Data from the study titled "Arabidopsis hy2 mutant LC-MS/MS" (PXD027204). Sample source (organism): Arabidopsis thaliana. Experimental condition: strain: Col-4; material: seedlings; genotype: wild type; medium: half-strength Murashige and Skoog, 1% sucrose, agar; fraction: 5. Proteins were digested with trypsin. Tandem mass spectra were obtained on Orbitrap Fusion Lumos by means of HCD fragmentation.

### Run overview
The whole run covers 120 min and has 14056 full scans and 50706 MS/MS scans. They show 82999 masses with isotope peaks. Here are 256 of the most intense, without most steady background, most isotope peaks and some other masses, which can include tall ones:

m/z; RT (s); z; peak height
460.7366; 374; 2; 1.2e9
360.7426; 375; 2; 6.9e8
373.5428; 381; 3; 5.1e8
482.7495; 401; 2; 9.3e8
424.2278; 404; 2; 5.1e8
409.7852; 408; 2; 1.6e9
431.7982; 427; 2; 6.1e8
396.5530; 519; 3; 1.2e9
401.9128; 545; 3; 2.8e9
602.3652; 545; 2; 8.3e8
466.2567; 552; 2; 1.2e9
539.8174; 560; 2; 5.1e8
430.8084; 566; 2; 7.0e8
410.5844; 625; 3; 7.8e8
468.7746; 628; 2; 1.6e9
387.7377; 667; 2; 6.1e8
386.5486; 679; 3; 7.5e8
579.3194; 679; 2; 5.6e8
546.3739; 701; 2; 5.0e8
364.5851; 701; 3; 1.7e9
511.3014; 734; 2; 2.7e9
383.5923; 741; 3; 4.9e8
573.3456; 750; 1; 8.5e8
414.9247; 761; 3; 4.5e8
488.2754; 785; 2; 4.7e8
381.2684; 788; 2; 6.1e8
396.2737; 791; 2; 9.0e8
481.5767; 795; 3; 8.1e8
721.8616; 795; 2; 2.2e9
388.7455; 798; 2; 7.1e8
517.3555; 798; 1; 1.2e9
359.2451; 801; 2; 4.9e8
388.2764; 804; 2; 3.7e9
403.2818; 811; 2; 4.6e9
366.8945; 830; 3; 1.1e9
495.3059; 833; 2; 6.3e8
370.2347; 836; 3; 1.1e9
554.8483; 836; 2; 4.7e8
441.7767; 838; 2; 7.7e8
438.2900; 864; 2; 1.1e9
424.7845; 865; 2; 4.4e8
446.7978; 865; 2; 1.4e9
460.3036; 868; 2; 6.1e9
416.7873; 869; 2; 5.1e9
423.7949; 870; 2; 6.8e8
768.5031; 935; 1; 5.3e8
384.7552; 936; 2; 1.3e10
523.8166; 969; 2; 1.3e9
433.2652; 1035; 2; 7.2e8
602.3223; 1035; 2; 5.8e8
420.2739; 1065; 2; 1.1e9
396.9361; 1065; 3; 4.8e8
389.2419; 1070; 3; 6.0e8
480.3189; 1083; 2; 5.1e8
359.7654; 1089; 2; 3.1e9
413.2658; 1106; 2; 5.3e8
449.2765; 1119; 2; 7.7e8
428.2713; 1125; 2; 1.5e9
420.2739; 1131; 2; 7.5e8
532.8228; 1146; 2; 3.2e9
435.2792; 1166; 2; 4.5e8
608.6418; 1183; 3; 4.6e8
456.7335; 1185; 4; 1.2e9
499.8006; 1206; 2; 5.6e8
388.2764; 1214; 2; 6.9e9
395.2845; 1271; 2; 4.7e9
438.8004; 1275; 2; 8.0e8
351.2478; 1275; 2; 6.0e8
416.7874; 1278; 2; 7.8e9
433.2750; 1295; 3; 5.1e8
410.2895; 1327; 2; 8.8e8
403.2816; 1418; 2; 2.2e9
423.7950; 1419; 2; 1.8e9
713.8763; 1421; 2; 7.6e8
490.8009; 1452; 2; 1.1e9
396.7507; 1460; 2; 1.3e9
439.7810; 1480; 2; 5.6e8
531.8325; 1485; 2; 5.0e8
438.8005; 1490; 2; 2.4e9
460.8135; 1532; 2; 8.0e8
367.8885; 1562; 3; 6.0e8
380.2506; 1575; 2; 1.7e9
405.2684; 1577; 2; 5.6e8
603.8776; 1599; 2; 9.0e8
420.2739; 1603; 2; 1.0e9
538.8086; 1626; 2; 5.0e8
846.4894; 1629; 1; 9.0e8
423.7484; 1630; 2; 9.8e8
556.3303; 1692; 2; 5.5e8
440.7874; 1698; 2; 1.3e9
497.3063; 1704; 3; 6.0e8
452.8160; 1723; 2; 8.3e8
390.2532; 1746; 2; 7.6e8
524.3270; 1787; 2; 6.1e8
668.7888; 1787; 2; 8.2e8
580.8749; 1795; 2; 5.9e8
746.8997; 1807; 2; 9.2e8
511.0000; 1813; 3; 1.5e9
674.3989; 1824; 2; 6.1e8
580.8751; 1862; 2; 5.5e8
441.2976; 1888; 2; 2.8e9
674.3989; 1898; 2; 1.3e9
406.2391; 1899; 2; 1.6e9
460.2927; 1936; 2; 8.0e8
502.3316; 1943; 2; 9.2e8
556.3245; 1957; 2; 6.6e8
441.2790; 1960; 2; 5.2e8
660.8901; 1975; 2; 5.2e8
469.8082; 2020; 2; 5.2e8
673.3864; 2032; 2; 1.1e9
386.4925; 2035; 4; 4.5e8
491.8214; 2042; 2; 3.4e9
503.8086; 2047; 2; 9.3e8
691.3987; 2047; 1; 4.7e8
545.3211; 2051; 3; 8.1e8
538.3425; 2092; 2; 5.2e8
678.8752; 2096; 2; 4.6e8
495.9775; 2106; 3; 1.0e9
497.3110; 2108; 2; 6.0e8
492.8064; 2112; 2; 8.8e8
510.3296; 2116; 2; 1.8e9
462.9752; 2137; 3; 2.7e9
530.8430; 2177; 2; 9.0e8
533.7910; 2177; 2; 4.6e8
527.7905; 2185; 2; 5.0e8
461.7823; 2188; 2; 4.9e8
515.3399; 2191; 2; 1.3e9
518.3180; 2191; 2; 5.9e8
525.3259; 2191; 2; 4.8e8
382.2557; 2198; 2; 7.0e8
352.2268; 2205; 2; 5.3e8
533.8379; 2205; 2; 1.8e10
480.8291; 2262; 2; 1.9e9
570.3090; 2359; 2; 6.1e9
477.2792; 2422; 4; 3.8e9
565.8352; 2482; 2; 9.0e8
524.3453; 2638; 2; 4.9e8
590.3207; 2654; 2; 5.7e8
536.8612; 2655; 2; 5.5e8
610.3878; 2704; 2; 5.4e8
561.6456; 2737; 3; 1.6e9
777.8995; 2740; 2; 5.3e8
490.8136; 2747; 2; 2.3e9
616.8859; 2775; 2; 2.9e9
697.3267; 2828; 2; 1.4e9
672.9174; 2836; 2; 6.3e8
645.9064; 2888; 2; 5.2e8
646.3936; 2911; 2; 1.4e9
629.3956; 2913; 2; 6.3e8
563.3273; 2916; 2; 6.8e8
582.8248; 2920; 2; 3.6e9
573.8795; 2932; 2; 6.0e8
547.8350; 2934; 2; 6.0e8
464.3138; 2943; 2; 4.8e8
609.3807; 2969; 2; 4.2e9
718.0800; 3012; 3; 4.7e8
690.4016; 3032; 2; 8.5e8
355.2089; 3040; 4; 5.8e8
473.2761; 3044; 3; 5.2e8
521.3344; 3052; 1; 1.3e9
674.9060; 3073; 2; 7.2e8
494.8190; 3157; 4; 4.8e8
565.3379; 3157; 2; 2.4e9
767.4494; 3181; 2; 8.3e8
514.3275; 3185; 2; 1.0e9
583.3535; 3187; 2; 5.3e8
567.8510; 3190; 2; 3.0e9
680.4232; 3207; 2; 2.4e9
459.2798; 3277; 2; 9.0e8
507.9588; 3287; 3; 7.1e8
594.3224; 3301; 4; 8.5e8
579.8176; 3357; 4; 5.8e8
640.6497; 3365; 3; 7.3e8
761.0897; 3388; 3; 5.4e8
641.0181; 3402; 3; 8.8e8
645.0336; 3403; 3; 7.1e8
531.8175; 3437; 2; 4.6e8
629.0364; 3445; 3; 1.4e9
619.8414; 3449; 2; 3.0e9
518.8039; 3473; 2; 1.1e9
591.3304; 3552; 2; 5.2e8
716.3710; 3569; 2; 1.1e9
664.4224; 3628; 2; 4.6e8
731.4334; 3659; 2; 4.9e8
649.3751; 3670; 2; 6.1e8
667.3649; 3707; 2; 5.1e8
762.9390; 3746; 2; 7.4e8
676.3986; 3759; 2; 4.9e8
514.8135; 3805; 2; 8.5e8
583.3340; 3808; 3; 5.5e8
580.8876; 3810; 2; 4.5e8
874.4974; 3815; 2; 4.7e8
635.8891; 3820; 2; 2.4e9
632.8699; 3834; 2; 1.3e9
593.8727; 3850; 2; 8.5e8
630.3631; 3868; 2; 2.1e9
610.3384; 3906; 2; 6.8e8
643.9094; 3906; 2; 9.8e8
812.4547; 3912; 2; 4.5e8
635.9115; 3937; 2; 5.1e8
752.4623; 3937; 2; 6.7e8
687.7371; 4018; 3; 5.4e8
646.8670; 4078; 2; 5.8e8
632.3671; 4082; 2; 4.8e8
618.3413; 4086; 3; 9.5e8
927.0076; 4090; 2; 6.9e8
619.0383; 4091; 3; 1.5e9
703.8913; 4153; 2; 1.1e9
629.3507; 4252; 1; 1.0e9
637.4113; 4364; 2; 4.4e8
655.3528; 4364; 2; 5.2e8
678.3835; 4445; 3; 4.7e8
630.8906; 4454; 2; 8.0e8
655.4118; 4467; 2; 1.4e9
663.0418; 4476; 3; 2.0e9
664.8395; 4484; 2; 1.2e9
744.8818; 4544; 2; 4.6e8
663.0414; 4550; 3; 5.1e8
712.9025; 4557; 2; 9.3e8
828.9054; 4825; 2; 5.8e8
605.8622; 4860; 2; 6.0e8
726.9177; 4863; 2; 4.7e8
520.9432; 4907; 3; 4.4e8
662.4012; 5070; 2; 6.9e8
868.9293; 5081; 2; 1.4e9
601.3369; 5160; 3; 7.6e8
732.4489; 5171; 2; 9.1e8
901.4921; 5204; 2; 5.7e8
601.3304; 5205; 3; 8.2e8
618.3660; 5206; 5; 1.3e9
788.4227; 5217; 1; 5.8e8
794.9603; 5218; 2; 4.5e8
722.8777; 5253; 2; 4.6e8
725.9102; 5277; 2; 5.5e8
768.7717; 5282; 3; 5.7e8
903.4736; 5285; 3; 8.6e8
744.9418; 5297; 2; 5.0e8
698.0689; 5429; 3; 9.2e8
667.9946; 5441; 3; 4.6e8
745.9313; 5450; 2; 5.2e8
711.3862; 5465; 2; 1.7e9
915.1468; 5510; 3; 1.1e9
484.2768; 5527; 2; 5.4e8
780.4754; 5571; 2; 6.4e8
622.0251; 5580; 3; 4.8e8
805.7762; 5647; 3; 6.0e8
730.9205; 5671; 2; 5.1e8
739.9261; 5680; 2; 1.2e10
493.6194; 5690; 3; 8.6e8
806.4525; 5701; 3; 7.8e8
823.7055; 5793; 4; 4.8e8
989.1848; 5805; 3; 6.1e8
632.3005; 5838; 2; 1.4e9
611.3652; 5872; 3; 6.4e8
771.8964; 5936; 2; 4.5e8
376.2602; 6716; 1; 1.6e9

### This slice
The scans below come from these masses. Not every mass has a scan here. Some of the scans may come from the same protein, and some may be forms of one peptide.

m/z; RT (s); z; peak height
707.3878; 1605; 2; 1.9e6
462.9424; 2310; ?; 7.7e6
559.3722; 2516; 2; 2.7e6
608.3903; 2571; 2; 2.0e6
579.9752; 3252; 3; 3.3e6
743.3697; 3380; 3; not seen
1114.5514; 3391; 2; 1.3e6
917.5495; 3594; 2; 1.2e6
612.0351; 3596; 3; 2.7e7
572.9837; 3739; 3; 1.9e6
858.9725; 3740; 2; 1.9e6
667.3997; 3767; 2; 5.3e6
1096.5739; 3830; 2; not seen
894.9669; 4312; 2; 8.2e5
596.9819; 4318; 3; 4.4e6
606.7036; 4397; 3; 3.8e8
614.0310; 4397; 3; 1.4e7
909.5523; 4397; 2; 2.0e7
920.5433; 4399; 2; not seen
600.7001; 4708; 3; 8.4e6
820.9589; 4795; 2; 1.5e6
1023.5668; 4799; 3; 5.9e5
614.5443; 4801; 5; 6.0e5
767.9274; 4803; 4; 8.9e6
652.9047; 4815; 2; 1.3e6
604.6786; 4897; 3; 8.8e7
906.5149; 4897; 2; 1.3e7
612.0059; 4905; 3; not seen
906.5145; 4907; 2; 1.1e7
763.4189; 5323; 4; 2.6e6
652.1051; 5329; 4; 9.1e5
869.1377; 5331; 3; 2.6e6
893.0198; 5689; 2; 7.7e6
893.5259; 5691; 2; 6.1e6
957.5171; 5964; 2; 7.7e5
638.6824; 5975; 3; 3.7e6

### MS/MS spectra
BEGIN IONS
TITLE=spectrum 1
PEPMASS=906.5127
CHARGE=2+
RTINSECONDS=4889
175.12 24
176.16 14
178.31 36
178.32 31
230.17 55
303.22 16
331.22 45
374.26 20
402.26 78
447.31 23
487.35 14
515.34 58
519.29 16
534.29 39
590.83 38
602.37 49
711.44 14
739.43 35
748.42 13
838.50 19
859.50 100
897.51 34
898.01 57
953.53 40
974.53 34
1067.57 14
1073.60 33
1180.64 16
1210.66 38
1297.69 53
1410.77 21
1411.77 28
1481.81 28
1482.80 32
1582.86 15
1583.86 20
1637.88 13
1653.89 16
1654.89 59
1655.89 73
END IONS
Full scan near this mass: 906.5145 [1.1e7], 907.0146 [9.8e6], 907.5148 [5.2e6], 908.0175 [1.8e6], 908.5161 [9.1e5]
Fragment ions: y1 +R 175.12; y5 519.29; y8 +NLI 859.50; y9 +D 974.53; y10 +V 1073.60; y11 +H 1210.66; y12 +S 1297.69; y13 +L 1410.77; y14 +A 1481.81; b1 +[TMT6plex]-T 331.22; b2 +A 402.26; b3 +L 515.34; b4 +S 602.37; b5 +H 739.43; b6 +V 838.50; b7 +D 953.53; b8 +N 1067.57; b8(2+) 534.29; b9 +L 1180.64; b9(2+) 590.83; a1 303.22; a2 374.26; a3 487.35; a5 711.44; parent-H2O(2+) 897.51; parent-NH3(2+) 898.01; cleaved tag 230.17; y13 M+1 1411.77; y14 M+1 1482.80
Best hit: [TMT6plex]-TALSHVDNLISGVTR
Estimated confidence: 0.99

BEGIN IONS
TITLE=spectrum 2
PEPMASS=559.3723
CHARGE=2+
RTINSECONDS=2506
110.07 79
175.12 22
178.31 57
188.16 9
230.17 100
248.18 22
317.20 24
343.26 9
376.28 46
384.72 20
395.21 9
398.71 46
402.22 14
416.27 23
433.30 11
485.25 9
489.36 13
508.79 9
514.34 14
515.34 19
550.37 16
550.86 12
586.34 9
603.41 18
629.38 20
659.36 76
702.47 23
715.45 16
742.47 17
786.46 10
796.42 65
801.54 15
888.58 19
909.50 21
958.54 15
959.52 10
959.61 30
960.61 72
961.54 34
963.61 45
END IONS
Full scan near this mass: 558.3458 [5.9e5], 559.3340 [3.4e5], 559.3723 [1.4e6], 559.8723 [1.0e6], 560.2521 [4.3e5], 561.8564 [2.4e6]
Fragment ions: y1 +K[TMT6plex] 376.28; y2 +L 489.36; y4 +GG 603.41; y5 +V 702.47; y6 +V 801.54; b1 +[TMT6plex]-S 317.20; b2 +V 416.27; b3 +V 515.34; b5 +GG 629.38; b6 +L 742.47; parent-H2O(2+) 550.37; parent-NH3(2+) 550.86; cleaved tag 230.17
Best hit: [TMT6plex]-SVVGGLK[TMT6plex]
Estimated confidence: 0.65
Not ruled out: something unlisted [0.35]

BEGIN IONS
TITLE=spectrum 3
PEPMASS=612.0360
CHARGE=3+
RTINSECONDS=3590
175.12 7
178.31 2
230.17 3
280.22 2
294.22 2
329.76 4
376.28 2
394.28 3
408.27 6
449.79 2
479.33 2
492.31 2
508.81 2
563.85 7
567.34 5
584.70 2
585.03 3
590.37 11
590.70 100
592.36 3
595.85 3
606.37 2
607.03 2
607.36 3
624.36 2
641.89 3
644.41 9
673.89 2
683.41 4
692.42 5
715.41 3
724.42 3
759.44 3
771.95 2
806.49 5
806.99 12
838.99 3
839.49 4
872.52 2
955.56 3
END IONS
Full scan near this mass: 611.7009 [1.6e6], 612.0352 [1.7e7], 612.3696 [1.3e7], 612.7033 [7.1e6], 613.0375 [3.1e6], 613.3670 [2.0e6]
Fragment ions: y1 +R 175.12; y6 644.41; y7 +D 759.44; y8 +L 872.52; b1(2+) +[TMT6plex]-K[TMT6plex] 294.22; b3(2+) +VE 408.27; b6(2+) +M[Oxidation]LD 595.85; b7(2+) +G 624.36; b8(2+) +V 673.89; b9(2+) +T 724.42; y9-CH4SO 955.56; b9-H2O(2+) 715.41; b10-H2O(2+) 771.95; parent-CH4SO(3+) 590.70; parent-NH3(3+) 606.37; cleaved tag 230.17
Best hit: [TMT6plex]-K[TMT6plex]VEM[Oxidation]LDGVTIVR
Estimated confidence: 0.99

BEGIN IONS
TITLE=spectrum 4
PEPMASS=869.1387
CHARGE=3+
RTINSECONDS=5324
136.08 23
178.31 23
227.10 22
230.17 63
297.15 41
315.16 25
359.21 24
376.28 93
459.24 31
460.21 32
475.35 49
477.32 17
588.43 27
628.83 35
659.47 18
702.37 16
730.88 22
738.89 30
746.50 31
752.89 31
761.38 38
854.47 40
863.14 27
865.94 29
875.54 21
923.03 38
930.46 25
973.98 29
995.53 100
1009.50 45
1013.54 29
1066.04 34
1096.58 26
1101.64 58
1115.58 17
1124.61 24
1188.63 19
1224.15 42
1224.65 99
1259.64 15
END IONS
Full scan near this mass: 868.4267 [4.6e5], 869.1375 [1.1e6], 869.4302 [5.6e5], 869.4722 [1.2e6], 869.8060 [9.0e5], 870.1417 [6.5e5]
Fragment ions: y1 +K[TMT6plex] 376.28; y2 +V 475.35; y3 +L 588.43; y4 +A 659.47; y5 +S 746.50; y6 +E 875.54; y8 +PE 1101.64; y14(2+) 923.03; b1 +[TMT6plex]-E 359.21; b5 761.38; b6(2+) +R 459.24; b9(2+) +LPE 628.83; b10(2+) +F 702.37; b11(2+) +T 752.89; b13(2+) +PE 865.94; b14(2+) +E 930.46; b15(2+) +S 973.98; b16(2+) +A 1009.50; b17(2+) +L 1066.04; b18(2+) +V 1115.58; b7-NH3 1013.54; parent-H2O(3+) 863.14; PE internal 227.10; cleaved tag 230.17
Best hit: [TMT6plex]-EMVGDRLPEFTPEESALVK[TMT6plex]
Estimated confidence: 0.99

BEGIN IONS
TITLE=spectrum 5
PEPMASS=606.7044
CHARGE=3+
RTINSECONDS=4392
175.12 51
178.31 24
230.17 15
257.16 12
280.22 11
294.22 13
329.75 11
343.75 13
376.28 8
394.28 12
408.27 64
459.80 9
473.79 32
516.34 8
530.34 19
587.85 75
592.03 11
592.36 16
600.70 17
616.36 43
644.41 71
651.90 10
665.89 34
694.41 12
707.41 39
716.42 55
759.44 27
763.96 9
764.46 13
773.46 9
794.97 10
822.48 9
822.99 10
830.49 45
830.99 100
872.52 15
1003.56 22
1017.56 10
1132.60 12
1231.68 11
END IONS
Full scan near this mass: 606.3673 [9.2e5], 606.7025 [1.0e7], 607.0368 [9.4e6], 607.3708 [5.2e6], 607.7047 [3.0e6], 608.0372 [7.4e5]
Against scan 3, the neutral mass is about 15.99 Da lighter. Recurring here: that scan's b1(2+), b3(2+), y1, y6, y7 and y8. Shifted by that mass, divided by the ion's charge: scan 3's b6(2+) to 587.85, b7(2+) to 616.36, b8(2+) to 665.89, b9(2+) to 716.42.
Fragment ions: y1 +R 175.12; y6 644.41; y7 +D 759.44; y8 +L 872.52; y9 +M 1003.56; y10 +E 1132.60; y11 +V 1231.68; b1(2+) +[TMT6plex]-K[TMT6plex] 294.22; b2(2+) +V 343.75; b3(2+) +E 408.27; b4(2+) +M 473.79; b5(2+) +L 530.34; b6(2+) +D 587.85; b7(2+) +G 616.36; b8(2+) +V 665.89; b9(2+) +T 716.42; y2-NH3 257.16; b9-H2O(2+) 707.41; b10-H2O(2+) 763.96; parent-H2O(3+) 600.70; cleaved tag 230.17; b10-H2O(2+) M+1 764.46
Best hit: [TMT6plex]-K[TMT6plex]VEMLDGVTIVR
Estimated confidence: 0.99

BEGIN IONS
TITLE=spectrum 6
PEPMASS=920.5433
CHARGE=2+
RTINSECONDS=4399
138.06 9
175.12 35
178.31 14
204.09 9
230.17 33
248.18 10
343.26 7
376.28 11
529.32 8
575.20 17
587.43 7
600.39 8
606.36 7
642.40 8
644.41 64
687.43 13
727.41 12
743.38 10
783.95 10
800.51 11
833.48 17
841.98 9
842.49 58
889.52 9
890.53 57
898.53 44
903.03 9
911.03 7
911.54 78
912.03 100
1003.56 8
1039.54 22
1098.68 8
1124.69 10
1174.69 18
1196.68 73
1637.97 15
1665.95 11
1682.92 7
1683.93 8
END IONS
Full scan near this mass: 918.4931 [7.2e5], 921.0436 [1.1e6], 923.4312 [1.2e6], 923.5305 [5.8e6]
Compared with scan 5, the neutral mass is about 21.98 Da heavier. Recurring here: scan 5's y1, y6 and y9. Moved by the same mass, divided by the ion's charge: scan 5's b9(2+) to 727.41.
Fragment ions: y1 +R 175.12; y6 644.41; y9 +MLD 1003.56; b1 +[TMT6plex]-K[TMT6plex] 587.43; b6 1196.68; b9(2+) +GVT 727.41; b10(2+) +I 783.95; b11(2+) +V 833.48; parent-H2O(2+) 911.54; parent-NH3(2+) 912.03; cleaved tag 230.17
Best hit: [TMT6plex]-K[TMT6plex]VEMLDGVTIVR, carrying a sodium ion in place of a proton (+21.982 Da) at an undetermined site
Estimated confidence: 0.90

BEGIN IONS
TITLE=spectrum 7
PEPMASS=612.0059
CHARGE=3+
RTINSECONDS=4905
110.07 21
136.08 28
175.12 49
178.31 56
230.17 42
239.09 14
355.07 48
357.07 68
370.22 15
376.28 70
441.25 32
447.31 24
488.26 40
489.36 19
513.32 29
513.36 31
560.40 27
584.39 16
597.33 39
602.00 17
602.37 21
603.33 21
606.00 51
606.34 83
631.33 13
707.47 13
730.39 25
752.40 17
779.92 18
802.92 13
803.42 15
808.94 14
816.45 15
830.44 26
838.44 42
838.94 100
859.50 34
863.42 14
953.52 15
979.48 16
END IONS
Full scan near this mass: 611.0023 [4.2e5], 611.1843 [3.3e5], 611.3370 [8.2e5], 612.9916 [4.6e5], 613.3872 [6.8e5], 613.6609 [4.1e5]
Against scan 1, this peptide measures about 21.99 Da heavier. Recurring here: scan 1's b4, y1 and y8.
Fragment ions: y1 +R 175.12; y8 859.50; y14(2+) 752.40; b4 602.37; b5(2+) +H 370.22; b7(2+) +VD[Cation:Na] 488.26; b12(2+) 730.39; b13(2+) +V 779.92; y9-NH3 979.48; parent-H2O(3+) 606.00; parent-NH3(3+) 606.34; imm H 110.07; cleaved tag 230.17
Best hit: [TMT6plex]-TALSHVDNLISGVTR and a sodium ion in place of a proton (+21.982 Da), position not fixed by the fragments
Estimated confidence: 0.90

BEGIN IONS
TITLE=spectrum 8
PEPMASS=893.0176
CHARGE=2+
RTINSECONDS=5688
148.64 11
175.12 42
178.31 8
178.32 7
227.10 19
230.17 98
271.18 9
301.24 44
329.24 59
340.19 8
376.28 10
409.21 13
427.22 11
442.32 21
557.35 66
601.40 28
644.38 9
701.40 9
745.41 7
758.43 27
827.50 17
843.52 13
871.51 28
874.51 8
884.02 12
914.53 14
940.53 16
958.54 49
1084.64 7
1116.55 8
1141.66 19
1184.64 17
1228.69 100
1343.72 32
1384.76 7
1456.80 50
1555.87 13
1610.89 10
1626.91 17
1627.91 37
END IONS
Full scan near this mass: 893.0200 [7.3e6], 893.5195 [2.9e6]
Fragment ions: y1 +R 175.12; y5 601.40; y7 +PE 827.50; y8 +S 914.53; y10 +GL 1084.64; y11 +G 1141.66; y12 +S 1228.69; y13 +D 1343.72; y14 +L 1456.80; b1 +[TMT6plex]-V 329.24; b2 +L 442.32; b3 +D 557.35; b4 +S 644.38; b5 +G 701.40; b6 +G 758.43; b7 +L 871.51; b8 +S 958.54; b10 +PE 1184.64; b12 +LS 1384.76; y2-NH3 271.18; b8-H2O 940.53; a1 301.24; a7 843.52; parent-H2O(2+) 884.02; PE internal 227.10; PEL internal 340.19; LSPE internal 427.22; cleaved tag 230.17
Best hit: [TMT6plex]-VLDSGGLSPELSILR
Estimated confidence: 0.99

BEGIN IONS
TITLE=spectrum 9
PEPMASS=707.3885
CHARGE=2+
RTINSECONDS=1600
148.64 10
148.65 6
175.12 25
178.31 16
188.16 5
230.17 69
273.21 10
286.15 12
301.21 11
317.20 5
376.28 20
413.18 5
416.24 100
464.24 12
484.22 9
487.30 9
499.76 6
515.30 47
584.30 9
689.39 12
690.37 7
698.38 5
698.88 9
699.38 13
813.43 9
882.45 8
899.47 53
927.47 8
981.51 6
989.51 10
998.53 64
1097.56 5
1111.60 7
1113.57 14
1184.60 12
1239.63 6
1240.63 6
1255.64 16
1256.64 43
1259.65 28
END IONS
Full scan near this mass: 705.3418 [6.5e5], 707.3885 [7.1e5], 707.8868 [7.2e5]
Fragment ions: y1 +R 175.12; y4 +AIQ 487.30; y8 899.47; y9 +V 998.53; y10 +D 1113.57; b1 +[TMT6plex]-A 301.21; b2 +D 416.24; b3 +V 515.30; b5 +PS 699.38; b6 +N 813.43; b7 +N 927.47; b9 +AI 1111.60; y2-NH3 286.15; y8-NH3 882.45; y9-NH3 981.51; a1 273.21; parent-H2O(2+) 698.38; parent-NH3(2+) 698.88; PSNN internal 413.18; PSNNA internal 484.22; cleaved tag 230.17
Best hit: [TMT6plex]-ADVPSNNAIQR
Estimated confidence: 0.99

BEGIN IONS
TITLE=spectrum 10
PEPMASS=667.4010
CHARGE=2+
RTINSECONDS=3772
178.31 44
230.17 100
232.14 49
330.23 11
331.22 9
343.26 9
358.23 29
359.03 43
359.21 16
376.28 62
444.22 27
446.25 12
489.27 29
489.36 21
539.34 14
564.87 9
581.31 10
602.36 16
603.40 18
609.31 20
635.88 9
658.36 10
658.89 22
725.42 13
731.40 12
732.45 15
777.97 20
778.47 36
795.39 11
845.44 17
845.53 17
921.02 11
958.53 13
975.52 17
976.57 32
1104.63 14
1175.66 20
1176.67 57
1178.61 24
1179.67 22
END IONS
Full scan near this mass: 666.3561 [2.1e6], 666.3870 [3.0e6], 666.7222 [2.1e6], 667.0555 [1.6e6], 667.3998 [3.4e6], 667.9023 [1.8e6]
Fragment ions: y1 +K[TMT6plex] 376.28; y2 +L 489.36; y3 +N 603.40; y4 +E 732.45; y5 +L 845.53; y6 +M 976.57; b1 +[TMT6plex]-Q 358.23; b2 +M 489.27; b3 +L 602.36; b4 +E 731.40; b5 +N 845.44; b6 +L 958.53; a1 330.23; parent-NH3(2+) 658.89; cleaved tag 230.17
Best hit: [TMT6plex]-QMLENLK[TMT6plex]
Estimated confidence: 0.99

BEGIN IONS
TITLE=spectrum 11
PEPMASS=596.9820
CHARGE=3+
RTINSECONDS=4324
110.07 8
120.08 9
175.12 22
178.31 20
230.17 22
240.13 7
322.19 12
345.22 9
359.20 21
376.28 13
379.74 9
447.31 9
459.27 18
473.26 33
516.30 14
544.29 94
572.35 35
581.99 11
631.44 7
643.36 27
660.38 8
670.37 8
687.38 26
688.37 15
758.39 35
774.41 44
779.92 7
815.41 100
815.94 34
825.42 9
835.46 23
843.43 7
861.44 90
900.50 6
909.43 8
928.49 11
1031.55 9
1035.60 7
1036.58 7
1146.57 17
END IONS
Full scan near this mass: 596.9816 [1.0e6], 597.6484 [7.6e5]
Fragment ions: y1 +R 175.12; y3 +GI 345.22; y4 +N 459.27; y5 +L 572.35; y6 +D 687.38; y7 +S 774.41; y8 +S 861.44; y10 +GL 1031.55; y11 +D 1146.57; b2 +[TMT6plex]-DQ 473.26; b3 +A 544.29; b4 +V 643.36; b5 +D 758.39; b6 +G 815.41; b7 +L 928.49; y8-H2O 843.43; a3 516.30; a7 900.50; cleaved tag 230.17
Best hit: [TMT6plex]-DQAVDGLSSDLNGIR
Estimated confidence: 0.99

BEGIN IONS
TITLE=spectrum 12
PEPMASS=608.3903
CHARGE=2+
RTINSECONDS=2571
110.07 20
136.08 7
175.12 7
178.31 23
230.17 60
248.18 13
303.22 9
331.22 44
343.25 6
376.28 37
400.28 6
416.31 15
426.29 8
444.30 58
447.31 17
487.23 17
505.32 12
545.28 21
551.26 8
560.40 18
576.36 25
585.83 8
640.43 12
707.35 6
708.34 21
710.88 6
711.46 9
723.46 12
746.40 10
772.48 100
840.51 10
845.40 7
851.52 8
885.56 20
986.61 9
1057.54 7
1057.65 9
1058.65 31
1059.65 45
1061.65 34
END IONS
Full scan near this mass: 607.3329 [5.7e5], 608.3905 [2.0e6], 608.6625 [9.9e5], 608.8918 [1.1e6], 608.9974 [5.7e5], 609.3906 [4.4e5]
Fragment ions: y1 +K[TMT6plex] 376.28; y2 +E 505.32; y3 +A 576.36; y5 +PV 772.48; y6 +L 885.56; b1 +[TMT6plex]-T 331.22; b2 +L 444.30; b4 +PV 640.43; b5 +A 711.46; b6 +E 840.51; b2-H2O 426.29; a1 303.22; a2 416.31; cleaved tag 230.17
Best hit: [TMT6plex]-TLPVAEK[TMT6plex]
Estimated confidence: 0.98

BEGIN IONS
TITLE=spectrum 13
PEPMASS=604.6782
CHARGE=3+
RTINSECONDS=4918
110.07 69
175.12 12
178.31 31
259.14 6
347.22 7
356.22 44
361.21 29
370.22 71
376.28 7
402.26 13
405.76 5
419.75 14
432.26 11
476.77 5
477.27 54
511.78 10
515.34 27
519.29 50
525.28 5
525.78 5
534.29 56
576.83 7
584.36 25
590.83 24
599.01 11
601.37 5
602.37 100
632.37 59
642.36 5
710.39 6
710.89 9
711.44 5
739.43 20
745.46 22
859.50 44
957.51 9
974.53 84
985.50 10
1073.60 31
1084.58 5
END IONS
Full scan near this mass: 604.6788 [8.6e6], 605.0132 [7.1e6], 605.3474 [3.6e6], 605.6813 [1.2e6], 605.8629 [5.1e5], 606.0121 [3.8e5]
Same neutral mass as scan 1, in a different charge state and at about the same time. Shared peaks include that scan's b5, b8(2+), b9(2+), y1, y5, y8, y9 and y10.
Fragment ions: y1 +R 175.12; y4 +GVT 432.26; y5 +S 519.29; y6 +I 632.37; y7 +L 745.46; y8 +N 859.50; y9 +D 974.53; y10 +V 1073.60; b2 +[TMT6plex]-TA 402.26; b3 +L 515.34; b4 +S 602.37; b5 +H 739.43; b5(2+) 370.22; b6(2+) +V 419.75; b7(2+) +D 477.27; b8(2+) +N 534.29; b9(2+) +L 590.83; y2-NH3 259.14; y9-NH3 957.51; b4-H2O 584.36; b5-H2O(2+) 361.21; b8-H2O(2+) 525.28; b8-NH3(2+) 525.78; b12-H2O(2+) 710.39; b12-NH3(2+) 710.89; a5 711.44; parent-NH3(3+) 599.01; imm H 110.07
Best hit: [TMT6plex]-TALSHVDNLISGVTR
Estimated confidence: 0.99

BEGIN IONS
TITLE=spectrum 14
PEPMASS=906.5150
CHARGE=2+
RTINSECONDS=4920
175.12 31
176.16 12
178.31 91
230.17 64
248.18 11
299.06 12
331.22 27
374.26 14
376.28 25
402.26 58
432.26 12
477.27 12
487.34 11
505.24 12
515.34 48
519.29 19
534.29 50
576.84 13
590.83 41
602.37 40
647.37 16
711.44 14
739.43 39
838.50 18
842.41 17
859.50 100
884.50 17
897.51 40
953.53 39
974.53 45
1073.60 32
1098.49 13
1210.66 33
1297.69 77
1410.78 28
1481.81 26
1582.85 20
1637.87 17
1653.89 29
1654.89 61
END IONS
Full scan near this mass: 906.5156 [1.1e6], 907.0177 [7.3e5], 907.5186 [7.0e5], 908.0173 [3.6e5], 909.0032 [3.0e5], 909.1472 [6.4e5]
Same neutral mass as scan 13, in a different charge state and at about the same time. The peaks in common include scan 13's b8(2+), b9(2+), y1, y4, y5, y8, y9 and y10.
Fragment ions: y1 +R 175.12; y4 +GVT 432.26; y5 +S 519.29; y8 +NLI 859.50; y9 +D 974.53; y10 +V 1073.60; y11 +H 1210.66; y12 +S 1297.69; y13 +L 1410.78; y14 +A 1481.81; b1 +[TMT6plex]-T 331.22; b2 +A 402.26; b3 +L 515.34; b4 +S 602.37; b5 +H 739.43; b6 +V 838.50; b7 +D 953.53; b7(2+) 477.27; b8(2+) +N 534.29; b9(2+) +L 590.83; b10(2+) +I 647.37; a2 374.26; a3 487.34; a5 711.44; parent-H2O(2+) 897.51; cleaved tag 230.17
Best hit: [TMT6plex]-TALSHVDNLISGVTR
Estimated confidence: 0.99

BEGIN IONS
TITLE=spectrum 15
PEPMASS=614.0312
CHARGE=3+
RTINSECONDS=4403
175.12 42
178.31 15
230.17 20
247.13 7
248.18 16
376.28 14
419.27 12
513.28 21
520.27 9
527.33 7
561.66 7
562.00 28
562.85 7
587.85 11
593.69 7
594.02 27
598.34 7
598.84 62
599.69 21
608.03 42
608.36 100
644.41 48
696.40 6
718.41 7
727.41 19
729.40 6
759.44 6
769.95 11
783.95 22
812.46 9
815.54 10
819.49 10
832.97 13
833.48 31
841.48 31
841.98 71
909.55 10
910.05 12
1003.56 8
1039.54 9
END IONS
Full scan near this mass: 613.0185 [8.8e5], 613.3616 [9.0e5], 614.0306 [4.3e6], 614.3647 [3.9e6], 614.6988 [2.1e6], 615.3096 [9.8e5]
The same neutral mass as scan 6, in a different charge state and at about the same time. Shared peaks include scan 6's b9(2+), b10(2+), b11(2+), y1, y6 and y9.
Fragment ions: y1 +R 175.12; y6 644.41; y7 +D 759.44; y9 +ML 1003.56; b3(2+) +[TMT6plex]-K[TMT6plex]VE[Cation:Na] 419.27; b6(2+) +MLD 598.84; b9(2+) +GVT 727.41; b10(2+) +I 783.95; b11(2+) +V 833.48; b9-H2O(2+) 718.41; parent-H2O(3+) 608.03; parent-NH3(3+) 608.36; cleaved tag 230.17
Best hit: [TMT6plex]-K[TMT6plex]VEMLDGVTIVR plus a sodium ion in place of a proton (+21.982 Da), site not determined
Estimated confidence: 0.90

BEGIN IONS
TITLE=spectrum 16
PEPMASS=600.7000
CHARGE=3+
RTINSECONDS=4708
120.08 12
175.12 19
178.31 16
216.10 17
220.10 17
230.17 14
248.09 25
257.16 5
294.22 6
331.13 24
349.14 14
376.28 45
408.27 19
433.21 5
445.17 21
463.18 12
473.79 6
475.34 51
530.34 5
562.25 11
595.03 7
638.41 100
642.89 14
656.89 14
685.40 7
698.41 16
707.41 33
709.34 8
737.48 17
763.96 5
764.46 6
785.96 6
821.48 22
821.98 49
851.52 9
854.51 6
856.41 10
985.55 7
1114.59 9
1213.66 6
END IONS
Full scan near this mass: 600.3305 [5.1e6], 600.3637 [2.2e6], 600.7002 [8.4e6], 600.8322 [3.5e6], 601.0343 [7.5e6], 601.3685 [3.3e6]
Compared with scan 5, this peptide measures about 18.01 Da lighter. Recurring here: scan 5's b1(2+), b3(2+), b4(2+), b5(2+) and y1. Moved by the same mass, divided by the ion's charge: scan 5's b8(2+) to 656.89, b9(2+) to 707.41, y8 to 854.51, y9 to 985.55, y10 to 1114.59.
Fragment ions: y1 +R 175.12; y8 854.51; y9 +M 985.55; y10 +E 1114.59; y11 +V 1213.66; b1(2+) +[TMT6plex]-K[TMT6plex] 294.22; b3(2+) +VE 408.27; b4(2+) +M 473.79; b5(2+) +L 530.34; b8(2+) +D[Dehydrated]GV 656.89; b9(2+) +T 707.41; b10(2+) +I 763.96; y2-NH3 257.16; b9-H2O(2+) 698.41; parent-NH3(3+) 595.03; cleaved tag 230.17; b10(2+) M+1 764.46
Best hit: [TMT6plex]-K[TMT6plex]VEMLD[Dehydrated]GVTIVR
Estimated confidence: 0.80
Not ruled out: [TMT6plex]-K[TMT6plex]VEMLDGVT[Dehydrated]IVR [0.05]; something unlisted [0.15]

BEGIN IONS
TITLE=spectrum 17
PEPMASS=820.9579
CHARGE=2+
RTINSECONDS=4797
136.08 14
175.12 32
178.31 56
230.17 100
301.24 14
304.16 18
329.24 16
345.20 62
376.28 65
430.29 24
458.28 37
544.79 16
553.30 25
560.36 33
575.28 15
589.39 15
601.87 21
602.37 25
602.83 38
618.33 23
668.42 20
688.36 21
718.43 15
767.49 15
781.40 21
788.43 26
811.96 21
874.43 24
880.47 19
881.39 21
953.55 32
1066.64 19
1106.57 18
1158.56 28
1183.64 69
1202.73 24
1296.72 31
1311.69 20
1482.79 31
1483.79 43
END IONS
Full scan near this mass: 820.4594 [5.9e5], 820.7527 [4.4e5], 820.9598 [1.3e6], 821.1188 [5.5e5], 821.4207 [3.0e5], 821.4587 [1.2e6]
Fragment ions: y1 +R 175.12; y2 +E 304.16; y5 +PSS 575.28; y6 +I 688.36; y8 +GE 874.43; y11 +PLV 1183.64; y12 +L 1296.72; b1 +[TMT6plex]-D 345.20; b2 +L 458.28; b4 +PL 668.42; b5 +V 767.49; b7 +GE 953.55; b8 +I 1066.64; a2 430.29; parent-H2O(2+) 811.96; cleaved tag 230.17
Best hit: [TMT6plex]-DLPLVGEIPSSER
Estimated confidence: 0.99

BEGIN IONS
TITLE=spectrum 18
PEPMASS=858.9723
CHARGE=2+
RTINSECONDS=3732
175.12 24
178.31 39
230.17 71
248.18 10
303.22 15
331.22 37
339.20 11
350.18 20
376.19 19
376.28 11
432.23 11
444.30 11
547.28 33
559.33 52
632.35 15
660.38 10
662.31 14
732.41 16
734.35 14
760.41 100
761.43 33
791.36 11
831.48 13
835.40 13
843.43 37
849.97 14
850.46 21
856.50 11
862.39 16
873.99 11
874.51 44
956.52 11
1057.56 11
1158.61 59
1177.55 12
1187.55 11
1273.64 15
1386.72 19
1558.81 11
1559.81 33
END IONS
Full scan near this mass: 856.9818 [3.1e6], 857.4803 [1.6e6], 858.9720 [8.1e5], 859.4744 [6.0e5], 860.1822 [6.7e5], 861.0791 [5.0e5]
Fragment ions: y1 +R 175.12; y3 +SN 376.19; y7 843.43; y8 +L 956.52; y9 +T 1057.56; y10 +T 1158.61; y11 +D 1273.64; y12 +L 1386.72; b1 +[TMT6plex]-T 331.22; b2 +L 444.30; b3 +D 559.33; b4 +T 660.38; b5 +T 761.43; b6 +L 874.51; b6-H2O 856.50; a1 303.22; parent-H2O(2+) 849.97; parent-NH3(2+) 850.46; PLQ internal 339.20; cleaved tag 230.17
Best hit: [TMT6plex]-TLDTTLPLQESNR
Estimated confidence: 0.99

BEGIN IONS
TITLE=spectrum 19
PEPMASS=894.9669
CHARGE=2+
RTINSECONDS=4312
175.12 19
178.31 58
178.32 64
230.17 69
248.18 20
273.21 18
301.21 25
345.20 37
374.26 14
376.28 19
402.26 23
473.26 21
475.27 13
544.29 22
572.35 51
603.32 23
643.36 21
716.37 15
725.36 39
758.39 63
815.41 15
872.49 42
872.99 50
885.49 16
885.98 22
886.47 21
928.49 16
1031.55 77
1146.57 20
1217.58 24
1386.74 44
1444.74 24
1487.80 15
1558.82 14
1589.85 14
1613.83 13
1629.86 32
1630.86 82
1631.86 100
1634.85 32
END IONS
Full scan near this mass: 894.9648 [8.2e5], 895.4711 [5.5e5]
Same neutral mass as scan 11, in a different charge state and at about the same time. Recurring here: that scan's b4, b5, b6, b7, y1, y5, y10 and y11.
Fragment ions: y1 +R 175.12; y5 572.35; y10 1031.55; y11 +D 1146.57; b1 +[TMT6plex]-D 345.20; b2 +Q 473.26; b3 +A 544.29; b4 +V 643.36; b5 +D 758.39; b6 +G 815.41; b7 +L 928.49; b10 +SSD 1217.58; cleaved tag 230.17
Best hit: [TMT6plex]-DQAVDGLSSDLNGIR
Estimated confidence: 0.99

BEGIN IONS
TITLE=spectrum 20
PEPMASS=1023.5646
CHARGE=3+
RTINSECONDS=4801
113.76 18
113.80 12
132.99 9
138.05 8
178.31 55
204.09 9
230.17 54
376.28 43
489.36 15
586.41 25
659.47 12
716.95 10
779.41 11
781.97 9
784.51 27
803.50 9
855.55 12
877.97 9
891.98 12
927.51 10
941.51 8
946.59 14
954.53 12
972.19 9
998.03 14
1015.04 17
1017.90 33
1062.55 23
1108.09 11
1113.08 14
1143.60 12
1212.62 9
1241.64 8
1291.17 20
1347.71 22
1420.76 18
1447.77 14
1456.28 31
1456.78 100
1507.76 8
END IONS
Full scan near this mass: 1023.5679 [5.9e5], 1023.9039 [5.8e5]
Fragment ions: y1 +K[TMT6plex] 376.28; y2 +L 489.36; y4 +GL 659.47; y6 +TW 946.59; y8(2+) +K[TMT6plex]E 716.95; y17(2+) 1241.64; b3 +[TMT6plex]-K[TMT6plex]SE 803.50; b9 1507.76; parent-NH3(3+) 1017.90; cleaved tag 230.17
Best hit: [TMT6plex]-K[TMT6plex]SEETESEEEK[TMT6plex]ETWGLLK[TMT6plex]
Estimated confidence: 0.90

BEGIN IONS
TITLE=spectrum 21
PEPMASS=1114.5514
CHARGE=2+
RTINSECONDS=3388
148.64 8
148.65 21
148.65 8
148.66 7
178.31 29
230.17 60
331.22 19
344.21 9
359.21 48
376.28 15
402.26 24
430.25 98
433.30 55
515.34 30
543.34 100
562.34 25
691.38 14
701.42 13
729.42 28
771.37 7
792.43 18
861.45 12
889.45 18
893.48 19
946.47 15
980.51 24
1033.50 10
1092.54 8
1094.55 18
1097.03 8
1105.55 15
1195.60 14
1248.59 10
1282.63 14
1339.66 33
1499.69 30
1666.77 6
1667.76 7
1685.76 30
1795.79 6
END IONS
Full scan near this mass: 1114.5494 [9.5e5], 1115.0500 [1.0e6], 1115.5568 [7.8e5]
Fragment ions: y1 +K[TMT6plex] 376.28; y2 +G 433.30; y3 +E 562.34; y4 +E 691.38; y5 +T 792.43; y6 +T 893.48; y7 +S 980.51; y8 +N 1094.55; y9 +T 1195.60; y10 +S 1282.63; y11 +G 1339.66; y12 +C[Carbamidomethyl] 1499.69; y13 +W 1685.76; b1 +[TMT6plex]-E 359.21; b2 +A 430.25; b3 +I 543.34; b4 +W 729.42; b5 +C[Carbamidomethyl] 889.45; b6 +G 946.47; b7 +S 1033.50; b9 +TN 1248.59; b13 1666.77; b14 +E 1795.79; y13-H2O 1667.76; a1 331.22; a2 402.26; a3 515.34; a4 701.42; a5 861.45; parent-H2O(2+) 1105.55; cleaved tag 230.17
Best hit: [TMT6plex]-EAIWC[Carbamidomethyl]GSTNSTTEEGK[TMT6plex]
Estimated confidence: 0.99

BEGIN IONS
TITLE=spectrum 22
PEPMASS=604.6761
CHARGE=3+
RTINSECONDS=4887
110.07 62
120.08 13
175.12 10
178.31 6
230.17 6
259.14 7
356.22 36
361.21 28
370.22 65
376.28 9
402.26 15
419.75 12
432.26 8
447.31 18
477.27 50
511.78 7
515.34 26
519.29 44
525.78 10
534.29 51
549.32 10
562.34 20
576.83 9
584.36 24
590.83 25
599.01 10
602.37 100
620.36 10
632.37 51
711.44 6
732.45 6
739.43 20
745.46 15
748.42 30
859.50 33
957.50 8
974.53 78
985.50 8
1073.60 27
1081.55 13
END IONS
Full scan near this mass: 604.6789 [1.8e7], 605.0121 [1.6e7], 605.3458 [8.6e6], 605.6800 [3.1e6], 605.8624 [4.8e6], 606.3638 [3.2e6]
Same neutral mass as scan 1, in a different charge state and at about the same time. Shared peaks include scan 1's b5, b8(2+), b9(2+), y1, y5, y8, y9 and y10.
Fragment ions: y1 +R 175.12; y4 +GVT 432.26; y5 +S 519.29; y6 +I 632.37; y7 +L 745.46; y8 +N 859.50; y9 +D 974.53; y10 +V 1073.60; b2 +[TMT6plex]-TA 402.26; b3 +L 515.34; b4 +S 602.37; b5 +H 739.43; b5(2+) 370.22; b6(2+) +V 419.75; b7(2+) +D 477.27; b8(2+) +N 534.29; b9(2+) +L 590.83; y2-NH3 259.14; y9-NH3 957.50; b4-H2O 584.36; b5-H2O(2+) 361.21; b8-NH3(2+) 525.78; a5 711.44; parent-NH3(3+) 599.01; imm H 110.07; cleaved tag 230.17
Best hit: [TMT6plex]-TALSHVDNLISGVTR
Estimated confidence: 0.99

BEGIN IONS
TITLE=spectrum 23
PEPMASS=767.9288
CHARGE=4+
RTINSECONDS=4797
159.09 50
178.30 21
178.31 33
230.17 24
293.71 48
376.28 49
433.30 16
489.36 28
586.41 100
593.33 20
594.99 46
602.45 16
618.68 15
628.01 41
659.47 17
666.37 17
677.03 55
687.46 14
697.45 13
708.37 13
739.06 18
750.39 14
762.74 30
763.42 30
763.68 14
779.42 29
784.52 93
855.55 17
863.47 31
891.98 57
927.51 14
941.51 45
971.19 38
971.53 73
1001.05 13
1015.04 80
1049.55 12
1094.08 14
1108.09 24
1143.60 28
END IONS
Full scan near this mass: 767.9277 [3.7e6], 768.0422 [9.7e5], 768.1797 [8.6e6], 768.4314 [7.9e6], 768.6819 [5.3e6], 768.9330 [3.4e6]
The same neutral mass as scan 20, at another charge and at about the same time. Shared peaks include scan 20's y1, y2 and y4.
Fragment ions: y1 +K[TMT6plex] 376.28; y2 +L 489.36; y3 +L 602.45; y4 +G 659.47; b12(3+) 708.37; parent-H2O(4+) 763.42; parent-NH3(4+) 763.68; imm W 159.09; cleaved tag 230.17
Best hit: [TMT6plex]-K[TMT6plex]SEETESEEEK[TMT6plex]ETWGLLK[TMT6plex]
Estimated confidence: 0.90
Further peaks fit a co-eluting peptide: [TMT6plex]-SREPEK[TMT6plex]EPEPQVYWAPTPLK[TMT6plex] [z=4] - y3 586.41; y4 687.46; y5 784.52; y6 855.55

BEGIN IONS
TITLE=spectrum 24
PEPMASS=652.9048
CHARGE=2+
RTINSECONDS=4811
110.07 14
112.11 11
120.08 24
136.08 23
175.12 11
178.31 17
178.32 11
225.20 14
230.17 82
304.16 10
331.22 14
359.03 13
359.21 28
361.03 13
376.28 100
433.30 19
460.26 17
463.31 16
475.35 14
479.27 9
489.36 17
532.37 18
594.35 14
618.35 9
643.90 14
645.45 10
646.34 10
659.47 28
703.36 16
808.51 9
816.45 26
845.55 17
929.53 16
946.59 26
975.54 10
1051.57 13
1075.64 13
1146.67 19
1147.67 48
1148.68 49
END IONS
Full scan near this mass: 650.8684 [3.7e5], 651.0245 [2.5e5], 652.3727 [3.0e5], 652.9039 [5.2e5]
Against scan 20, the neutral mass is about 1763.88 Da lighter. The peaks in common include scan 20's y1, y2, y4 and y6.
Fragment ions: y1 +K[TMT6plex] 376.28; y2 +L 489.36; y4 +GL 659.47; y5 +W 845.55; y6 +T 946.59; b1 +[TMT6plex]-E 359.21; b2 +T 460.26; b3 +W 646.34; b4 +G 703.36; b5 +L 816.45; b6 +L 929.53; a1 331.22; a3 618.35; parent-H2O(2+) 643.90; cleaved tag 230.17
Best hit: [TMT6plex]-ETWGLLK[TMT6plex]
Estimated confidence: 0.99

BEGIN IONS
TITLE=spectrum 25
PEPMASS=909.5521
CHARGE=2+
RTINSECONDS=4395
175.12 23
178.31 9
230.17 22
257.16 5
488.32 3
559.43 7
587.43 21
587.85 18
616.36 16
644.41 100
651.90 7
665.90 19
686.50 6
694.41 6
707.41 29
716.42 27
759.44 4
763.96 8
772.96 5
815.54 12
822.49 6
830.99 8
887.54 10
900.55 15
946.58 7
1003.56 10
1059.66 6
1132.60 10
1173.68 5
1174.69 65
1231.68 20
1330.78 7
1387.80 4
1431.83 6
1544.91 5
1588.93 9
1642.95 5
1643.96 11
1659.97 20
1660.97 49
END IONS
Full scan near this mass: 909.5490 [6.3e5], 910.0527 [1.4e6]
Same neutral mass as scan 5, at another charge and at about the same time. Shared peaks include scan 5's b8(2+), b9(2+), y1, y6, y7, y9, y10 and y11.
Fragment ions: y1 +R 175.12; y4 +TIV 488.32; y6 +GV 644.41; y7 +D 759.44; y9 +ML 1003.56; y10 +E 1132.60; y11 +V 1231.68; b1 +[TMT6plex]-K[TMT6plex] 587.43; b2 +V 686.50; b3 +E 815.54; b4 +M 946.58; b5 +L 1059.66; b6 +D 1174.69; b6(2+) 587.85; b7(2+) +G 616.36; b8 +V 1330.78; b8(2+) 665.90; b9 +T 1431.83; b9(2+) 716.42; b10 +I 1544.91; b10(2+) 772.96; b11(2+) +V 822.49; y2-NH3 257.16; b9-H2O(2+) 707.41; b10-H2O(2+) 763.96; a1 559.43; parent-H2O(2+) 900.55; cleaved tag 230.17
Best hit: [TMT6plex]-K[TMT6plex]VEMLDGVTIVR
Estimated confidence: 0.99

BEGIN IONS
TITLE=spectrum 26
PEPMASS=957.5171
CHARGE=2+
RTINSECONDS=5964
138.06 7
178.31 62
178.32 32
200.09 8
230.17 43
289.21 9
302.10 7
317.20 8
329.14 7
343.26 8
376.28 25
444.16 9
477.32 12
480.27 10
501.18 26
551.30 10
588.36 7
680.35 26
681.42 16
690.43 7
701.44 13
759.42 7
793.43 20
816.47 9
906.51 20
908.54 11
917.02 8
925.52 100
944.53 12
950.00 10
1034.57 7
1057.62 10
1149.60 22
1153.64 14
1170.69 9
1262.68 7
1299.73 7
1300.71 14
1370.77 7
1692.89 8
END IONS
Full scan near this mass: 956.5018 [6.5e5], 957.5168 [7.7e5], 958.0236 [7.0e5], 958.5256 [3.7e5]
Fragment ions: y1 +K[TMT6plex] 376.28; b1 +[TMT6plex]-S 317.20; b2 +Y 480.27; b3 +A 551.30; b4 +E 680.35; b5 +L 793.43; b6 +L 906.51; b7 +Q 1034.57; b8 +D 1149.60; b9 +L 1262.68; y3-CH4SO 588.36; y4-CH4SO 701.44; y5-CH4SO 816.47; y6-CH4SO 944.53; y7-CH4SO 1057.62; y8-CH4SO 1170.69; y10-CH4SO 1370.77; a1 289.21; parent-CH4SO(2+) 925.52; cleaved tag 230.17
Best hit: [TMT6plex]-SYAELLQDLM[Oxidation]EK[TMT6plex]
Estimated confidence: 0.99

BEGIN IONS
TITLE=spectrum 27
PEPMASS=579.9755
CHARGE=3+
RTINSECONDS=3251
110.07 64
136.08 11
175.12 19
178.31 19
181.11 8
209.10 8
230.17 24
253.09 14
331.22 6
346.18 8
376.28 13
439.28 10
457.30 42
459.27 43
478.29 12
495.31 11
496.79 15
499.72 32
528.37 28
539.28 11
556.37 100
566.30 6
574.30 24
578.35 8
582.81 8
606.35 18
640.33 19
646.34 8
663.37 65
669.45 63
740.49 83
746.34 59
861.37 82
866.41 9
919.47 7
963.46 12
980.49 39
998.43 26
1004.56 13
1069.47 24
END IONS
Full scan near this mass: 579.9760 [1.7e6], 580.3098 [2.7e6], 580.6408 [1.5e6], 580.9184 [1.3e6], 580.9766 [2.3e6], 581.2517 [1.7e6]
Fragment ions: y1 +R 175.12; y3 +GN 346.18; y4 +L 459.27; y5 +D 574.30; y7 +GD 746.34; y8 +D 861.37; y9 +H 998.43; y9(2+) 499.72; y10 +A 1069.47; b2 +[TMT6plex]-LN 457.30; b3 +V 556.37; b4 +I 669.45; b5 +A 740.49; b6(2+) +H 439.28; b7(2+) +D 496.79; b9(2+) +GD 582.81; b10(2+) +D 640.33; a3 528.37; AH-CO internal 181.11; AH internal 209.10; HD internal 253.09; imm H 110.07; cleaved tag 230.17
Best hit: [TMT6plex]-LNVIAHDGDDLGNR
Estimated confidence: 0.99

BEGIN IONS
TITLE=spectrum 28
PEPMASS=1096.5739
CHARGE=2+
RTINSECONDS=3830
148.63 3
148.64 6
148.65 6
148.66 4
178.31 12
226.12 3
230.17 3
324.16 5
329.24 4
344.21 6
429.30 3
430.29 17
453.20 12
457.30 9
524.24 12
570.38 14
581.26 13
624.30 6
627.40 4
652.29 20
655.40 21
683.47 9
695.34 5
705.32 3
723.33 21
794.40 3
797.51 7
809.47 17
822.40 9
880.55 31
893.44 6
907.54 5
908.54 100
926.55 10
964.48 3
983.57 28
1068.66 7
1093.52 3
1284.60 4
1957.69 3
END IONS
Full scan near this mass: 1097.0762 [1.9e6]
Fragment ions: no assignments
Best hit: unknown

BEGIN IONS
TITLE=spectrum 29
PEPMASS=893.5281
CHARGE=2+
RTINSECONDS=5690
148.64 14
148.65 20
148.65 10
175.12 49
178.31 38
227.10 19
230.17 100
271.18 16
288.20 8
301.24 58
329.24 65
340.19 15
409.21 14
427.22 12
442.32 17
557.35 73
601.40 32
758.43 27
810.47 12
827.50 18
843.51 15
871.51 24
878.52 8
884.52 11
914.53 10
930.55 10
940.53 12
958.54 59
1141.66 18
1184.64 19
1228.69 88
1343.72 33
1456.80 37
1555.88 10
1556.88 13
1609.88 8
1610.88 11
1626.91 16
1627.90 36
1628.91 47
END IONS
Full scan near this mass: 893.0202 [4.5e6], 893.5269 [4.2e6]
Fragment ions: y1 +R 175.12; y2 +L 288.20; y5 +LSI 601.40; y7 +PE 827.50; y8 +S 914.53; y11 +GGL 1141.66; y12 +S 1228.69; y13 +D 1343.72; y14 +L 1456.80; b1 +[TMT6plex]-V 329.24; b2 +L 442.32; b3 +D 557.35; b6 +SGG 758.43; b7 +L 871.51; b8 +S 958.54; b10 +PE 1184.64; y2-NH3 271.18; y7-NH3 810.47; b8-H2O 940.53; a1 301.24; a7 843.51; a8 930.55; PE internal 227.10; PEL internal 340.19; LSPE internal 427.22; cleaved tag 230.17
Best hit: [TMT6plex]-VLDSGGLSPELSILR selected as M+1
Estimated confidence: 0.90

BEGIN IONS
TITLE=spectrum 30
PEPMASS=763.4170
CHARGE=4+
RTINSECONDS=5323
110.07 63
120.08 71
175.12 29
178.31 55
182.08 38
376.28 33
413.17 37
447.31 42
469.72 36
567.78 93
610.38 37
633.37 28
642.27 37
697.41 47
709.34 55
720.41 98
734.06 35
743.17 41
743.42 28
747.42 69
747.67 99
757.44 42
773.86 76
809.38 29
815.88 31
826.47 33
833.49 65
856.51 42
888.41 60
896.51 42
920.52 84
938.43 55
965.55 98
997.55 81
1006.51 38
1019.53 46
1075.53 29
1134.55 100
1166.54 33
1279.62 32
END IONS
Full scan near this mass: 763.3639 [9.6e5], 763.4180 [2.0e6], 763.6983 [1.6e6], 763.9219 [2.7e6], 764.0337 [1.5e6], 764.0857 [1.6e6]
Fragment ions: y1 +R 175.12; y5 633.37; y6 +S 720.41; y7 +I 833.49; y8 +S 920.52; b12(2+) 826.47; b16(2+) 997.55; parent-CH4SO(4+) 747.42; imm H 110.07; parent-CH4SO(4+) M+1 747.67
Best hit: [TMT6plex]-LVM[Oxidation]EEEPLRPLVIGGDHSISYPVVR
Estimated confidence: 0.60
Not ruled out: [TMT6plex]-LVM[Oxidation]EEEPLRPLVLGGDHSISYPVVR [0.30]

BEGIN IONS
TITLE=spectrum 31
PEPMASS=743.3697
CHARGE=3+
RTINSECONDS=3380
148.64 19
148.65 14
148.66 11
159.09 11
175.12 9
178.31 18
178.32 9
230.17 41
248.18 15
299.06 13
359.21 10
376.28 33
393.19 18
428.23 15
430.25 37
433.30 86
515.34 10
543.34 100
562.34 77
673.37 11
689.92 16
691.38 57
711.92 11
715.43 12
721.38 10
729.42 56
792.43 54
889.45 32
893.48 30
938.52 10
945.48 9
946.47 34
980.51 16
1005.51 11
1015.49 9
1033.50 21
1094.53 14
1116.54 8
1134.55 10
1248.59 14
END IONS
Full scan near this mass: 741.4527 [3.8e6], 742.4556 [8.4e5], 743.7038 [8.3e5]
Same neutral mass as scan 21, in a different charge state and at about the same time. Recurring here: scan 21's b9, y1, y2, y3, y4, y5, y6 and y7.
Fragment ions: y1 +K[TMT6plex] 376.28; y2 +G 433.30; y3 +E 562.34; y4 +E 691.38; y5 +T 792.43; y6 +T 893.48; y7 +S 980.51; b1 +[TMT6plex]-E 359.21; b2 +A 430.25; b3 +I 543.34; b4 +W 729.42; b5 +C[Carbamidomethyl] 889.45; b6 +G 946.47; b7 +S 1033.50; b8 +T 1134.55; b9 +N 1248.59; y4-H2O 673.37; b7-H2O 1015.49; b8-H2O 1116.54; a3 515.34; a7 1005.51; imm W 159.09; cleaved tag 230.17
Best hit: [TMT6plex]-EAIWC[Carbamidomethyl]GSTNSTTEEGK[TMT6plex]
Estimated confidence: 0.99

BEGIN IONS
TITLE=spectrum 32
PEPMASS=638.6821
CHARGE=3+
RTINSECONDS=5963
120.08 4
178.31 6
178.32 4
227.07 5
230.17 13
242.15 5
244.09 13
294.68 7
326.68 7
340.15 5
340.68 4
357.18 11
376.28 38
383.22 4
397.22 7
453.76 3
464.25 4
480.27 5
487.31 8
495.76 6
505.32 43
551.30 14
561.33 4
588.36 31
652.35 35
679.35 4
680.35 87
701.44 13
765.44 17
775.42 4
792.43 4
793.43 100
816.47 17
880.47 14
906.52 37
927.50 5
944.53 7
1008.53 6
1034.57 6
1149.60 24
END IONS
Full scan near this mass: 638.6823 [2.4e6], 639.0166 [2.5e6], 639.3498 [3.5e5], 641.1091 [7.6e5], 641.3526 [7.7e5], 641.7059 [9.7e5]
Same neutral mass as scan 26, in a different charge state and at about the same time. The peaks in common include scan 26's b2, b3, b4, b5, b6, b7, b8 and y1.
Fragment ions: y1 +K[TMT6plex] 376.28; y2 +E 505.32; y3 +M[Oxidation] 652.35; y3(2+) 326.68; y4 +L 765.44; y4(2+) 383.22; y5 +D 880.47; y6 +Q 1008.53; b2 +[TMT6plex]-SY 480.27; b3 +A 551.30; b4 +E 680.35; b5 +L 793.43; b6 +L 906.52; b7 +Q 1034.57; b8 +D 1149.60; y2-H2O 487.31; y3-CH4SO 588.36; y3-CH4SO(2+) 294.68; y4-CH4SO 701.44; y5-CH4SO 816.47; y6-CH4SO 944.53; y6-H2O(2+) 495.76; b5-H2O 775.42; LQ internal 242.15; QD internal 244.09; LQD internal 357.18; cleaved tag 230.17
Best hit: [TMT6plex]-SYAELLQDLM[Oxidation]EK[TMT6plex]
Estimated confidence: 0.99

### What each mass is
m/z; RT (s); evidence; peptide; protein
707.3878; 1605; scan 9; [TMT6plex]-ADVPSNNAIQR; F12P21.4
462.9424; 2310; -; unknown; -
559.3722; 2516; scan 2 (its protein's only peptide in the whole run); [TMT6plex]-SVVGGLK[TMT6plex] (uncertain); Lipoxygenase (A0A7G2DW15), if the peptide is right (rests on one peptide)
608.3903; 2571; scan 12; [TMT6plex]-TLPVAEK[TMT6plex]; SEC31B (or a close relative)
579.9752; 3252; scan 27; [TMT6plex]-LNVIAHDGDDLGNR; F12P21.4
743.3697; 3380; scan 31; [TMT6plex]-EAIWC[Carbamidomethyl]GSTNSTTEEGK[TMT6plex]; ARGAH2
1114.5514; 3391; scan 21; [TMT6plex]-EAIWC[Carbamidomethyl]GSTNSTTEEGK[TMT6plex]; ARGAH2
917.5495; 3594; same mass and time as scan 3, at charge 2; [TMT6plex]-K[TMT6plex]VEM[Oxidation]LDGVTIVR; RPL9B
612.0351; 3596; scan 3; [TMT6plex]-K[TMT6plex]VEM[Oxidation]LDGVTIVR; RPL9B
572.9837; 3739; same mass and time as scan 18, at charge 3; [TMT6plex]-TLDTTLPLQESNR; F12P21.4
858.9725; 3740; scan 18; [TMT6plex]-TLDTTLPLQESNR; F12P21.4
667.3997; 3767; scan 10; [TMT6plex]-QMLENLK[TMT6plex]; ARGAH2
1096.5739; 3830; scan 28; unknown; -
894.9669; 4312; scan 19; [TMT6plex]-DQAVDGLSSDLNGIR; SEC31B
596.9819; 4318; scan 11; [TMT6plex]-DQAVDGLSSDLNGIR; SEC31B
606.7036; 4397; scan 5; [TMT6plex]-K[TMT6plex]VEMLDGVTIVR; RPL9B
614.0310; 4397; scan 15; [TMT6plex]-K[TMT6plex]VEMLDGVTIVR with a sodium ion in place of a proton (+21.982 Da) (unlocalised); RPL9B
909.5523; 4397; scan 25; [TMT6plex]-K[TMT6plex]VEMLDGVTIVR; RPL9B
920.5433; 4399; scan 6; [TMT6plex]-K[TMT6plex]VEMLDGVTIVR with a sodium ion in place of a proton (+21.982 Da); the site is not settled; RPL9B
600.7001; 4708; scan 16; [TMT6plex]-K[TMT6plex]VEMLD[Dehydrated]GVTIVR (site uncertain); RPL9B
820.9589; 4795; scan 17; [TMT6plex]-DLPLVGEIPSSER; SEC31B
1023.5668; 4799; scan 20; [TMT6plex]-K[TMT6plex]SEETESEEEK[TMT6plex]ETWGLLK[TMT6plex]; SEC31B
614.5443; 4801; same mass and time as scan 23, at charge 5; [TMT6plex]-K[TMT6plex]SEETESEEEK[TMT6plex]ETWGLLK[TMT6plex]; SEC31B
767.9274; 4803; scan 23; [TMT6plex]-K[TMT6plex]SEETESEEEK[TMT6plex]ETWGLLK[TMT6plex]; SEC31B
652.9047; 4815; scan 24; [TMT6plex]-ETWGLLK[TMT6plex]; SEC31B (or a close relative)
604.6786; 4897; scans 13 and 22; [TMT6plex]-TALSHVDNLISGVTR; RPL9B
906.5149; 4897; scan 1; [TMT6plex]-TALSHVDNLISGVTR; RPL9B
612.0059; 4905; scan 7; [TMT6plex]-TALSHVDNLISGVTR + a sodium ion in place of a proton (+21.982 Da) (site open); RPL9B
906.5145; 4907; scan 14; [TMT6plex]-TALSHVDNLISGVTR; RPL9B
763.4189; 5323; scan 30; [TMT6plex]-LVM[Oxidation]EEEPLRPLVIGGDHSISYPVVR (I or L uncertain); ARGAH2 (or a close relative)
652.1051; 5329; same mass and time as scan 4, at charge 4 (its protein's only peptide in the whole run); [TMT6plex]-EMVGDRLPEFTPEESALVK[TMT6plex]; TGG5 (rests on one peptide)
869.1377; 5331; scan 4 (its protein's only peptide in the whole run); [TMT6plex]-EMVGDRLPEFTPEESALVK[TMT6plex]; TGG5 (rests on one peptide)
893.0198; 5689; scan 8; [TMT6plex]-VLDSGGLSPELSILR; SEC31B
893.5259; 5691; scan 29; [TMT6plex]-VLDSGGLSPELSILR selected as M+1; SEC31B
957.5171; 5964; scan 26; [TMT6plex]-SYAELLQDLM[Oxidation]EK[TMT6plex]; SEC31B
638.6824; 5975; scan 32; [TMT6plex]-SYAELLQDLM[Oxidation]EK[TMT6plex]; SEC31B

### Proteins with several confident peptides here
- Scans 1, 3, 5, 6, 7, 13, 14, 15, 16, 22 and 25: 2 peptides of Large ribosomal subunit protein uL6z/uL6y (RPL9B, P49209). These scans cover residues 75-89 and 128-139 of its 194 residues.
- Scans 8, 11, 12, 17, 19, 20, 23, 24, 26, 29 and 32: 7 peptides of Protein transport protein SEC31 homolog B (SEC31B, Q8L611). These scans cover residues 54-66, 430-447, 467-488, 709-720 and 763-777 of its 1104 residues. 2 of the peptides could also come from a close relative.
- Scans 9, 18 and 27: 3 peptides of Uncharacterized protein F12P21.4 (F12P21.4, Q9C756). These scans cover residues 715-728 and 733-756 of its 873 residues.
- Scans 10, 21, 30 and 31: 3 peptides of Arginase 2, chloroplastic/mitochondrial (ARGAH2, Q9ZPF5). These scans cover residues 93-108, 147-171 and 253-259 of its 344 residues. 1 of the peptides could also come from a close relative.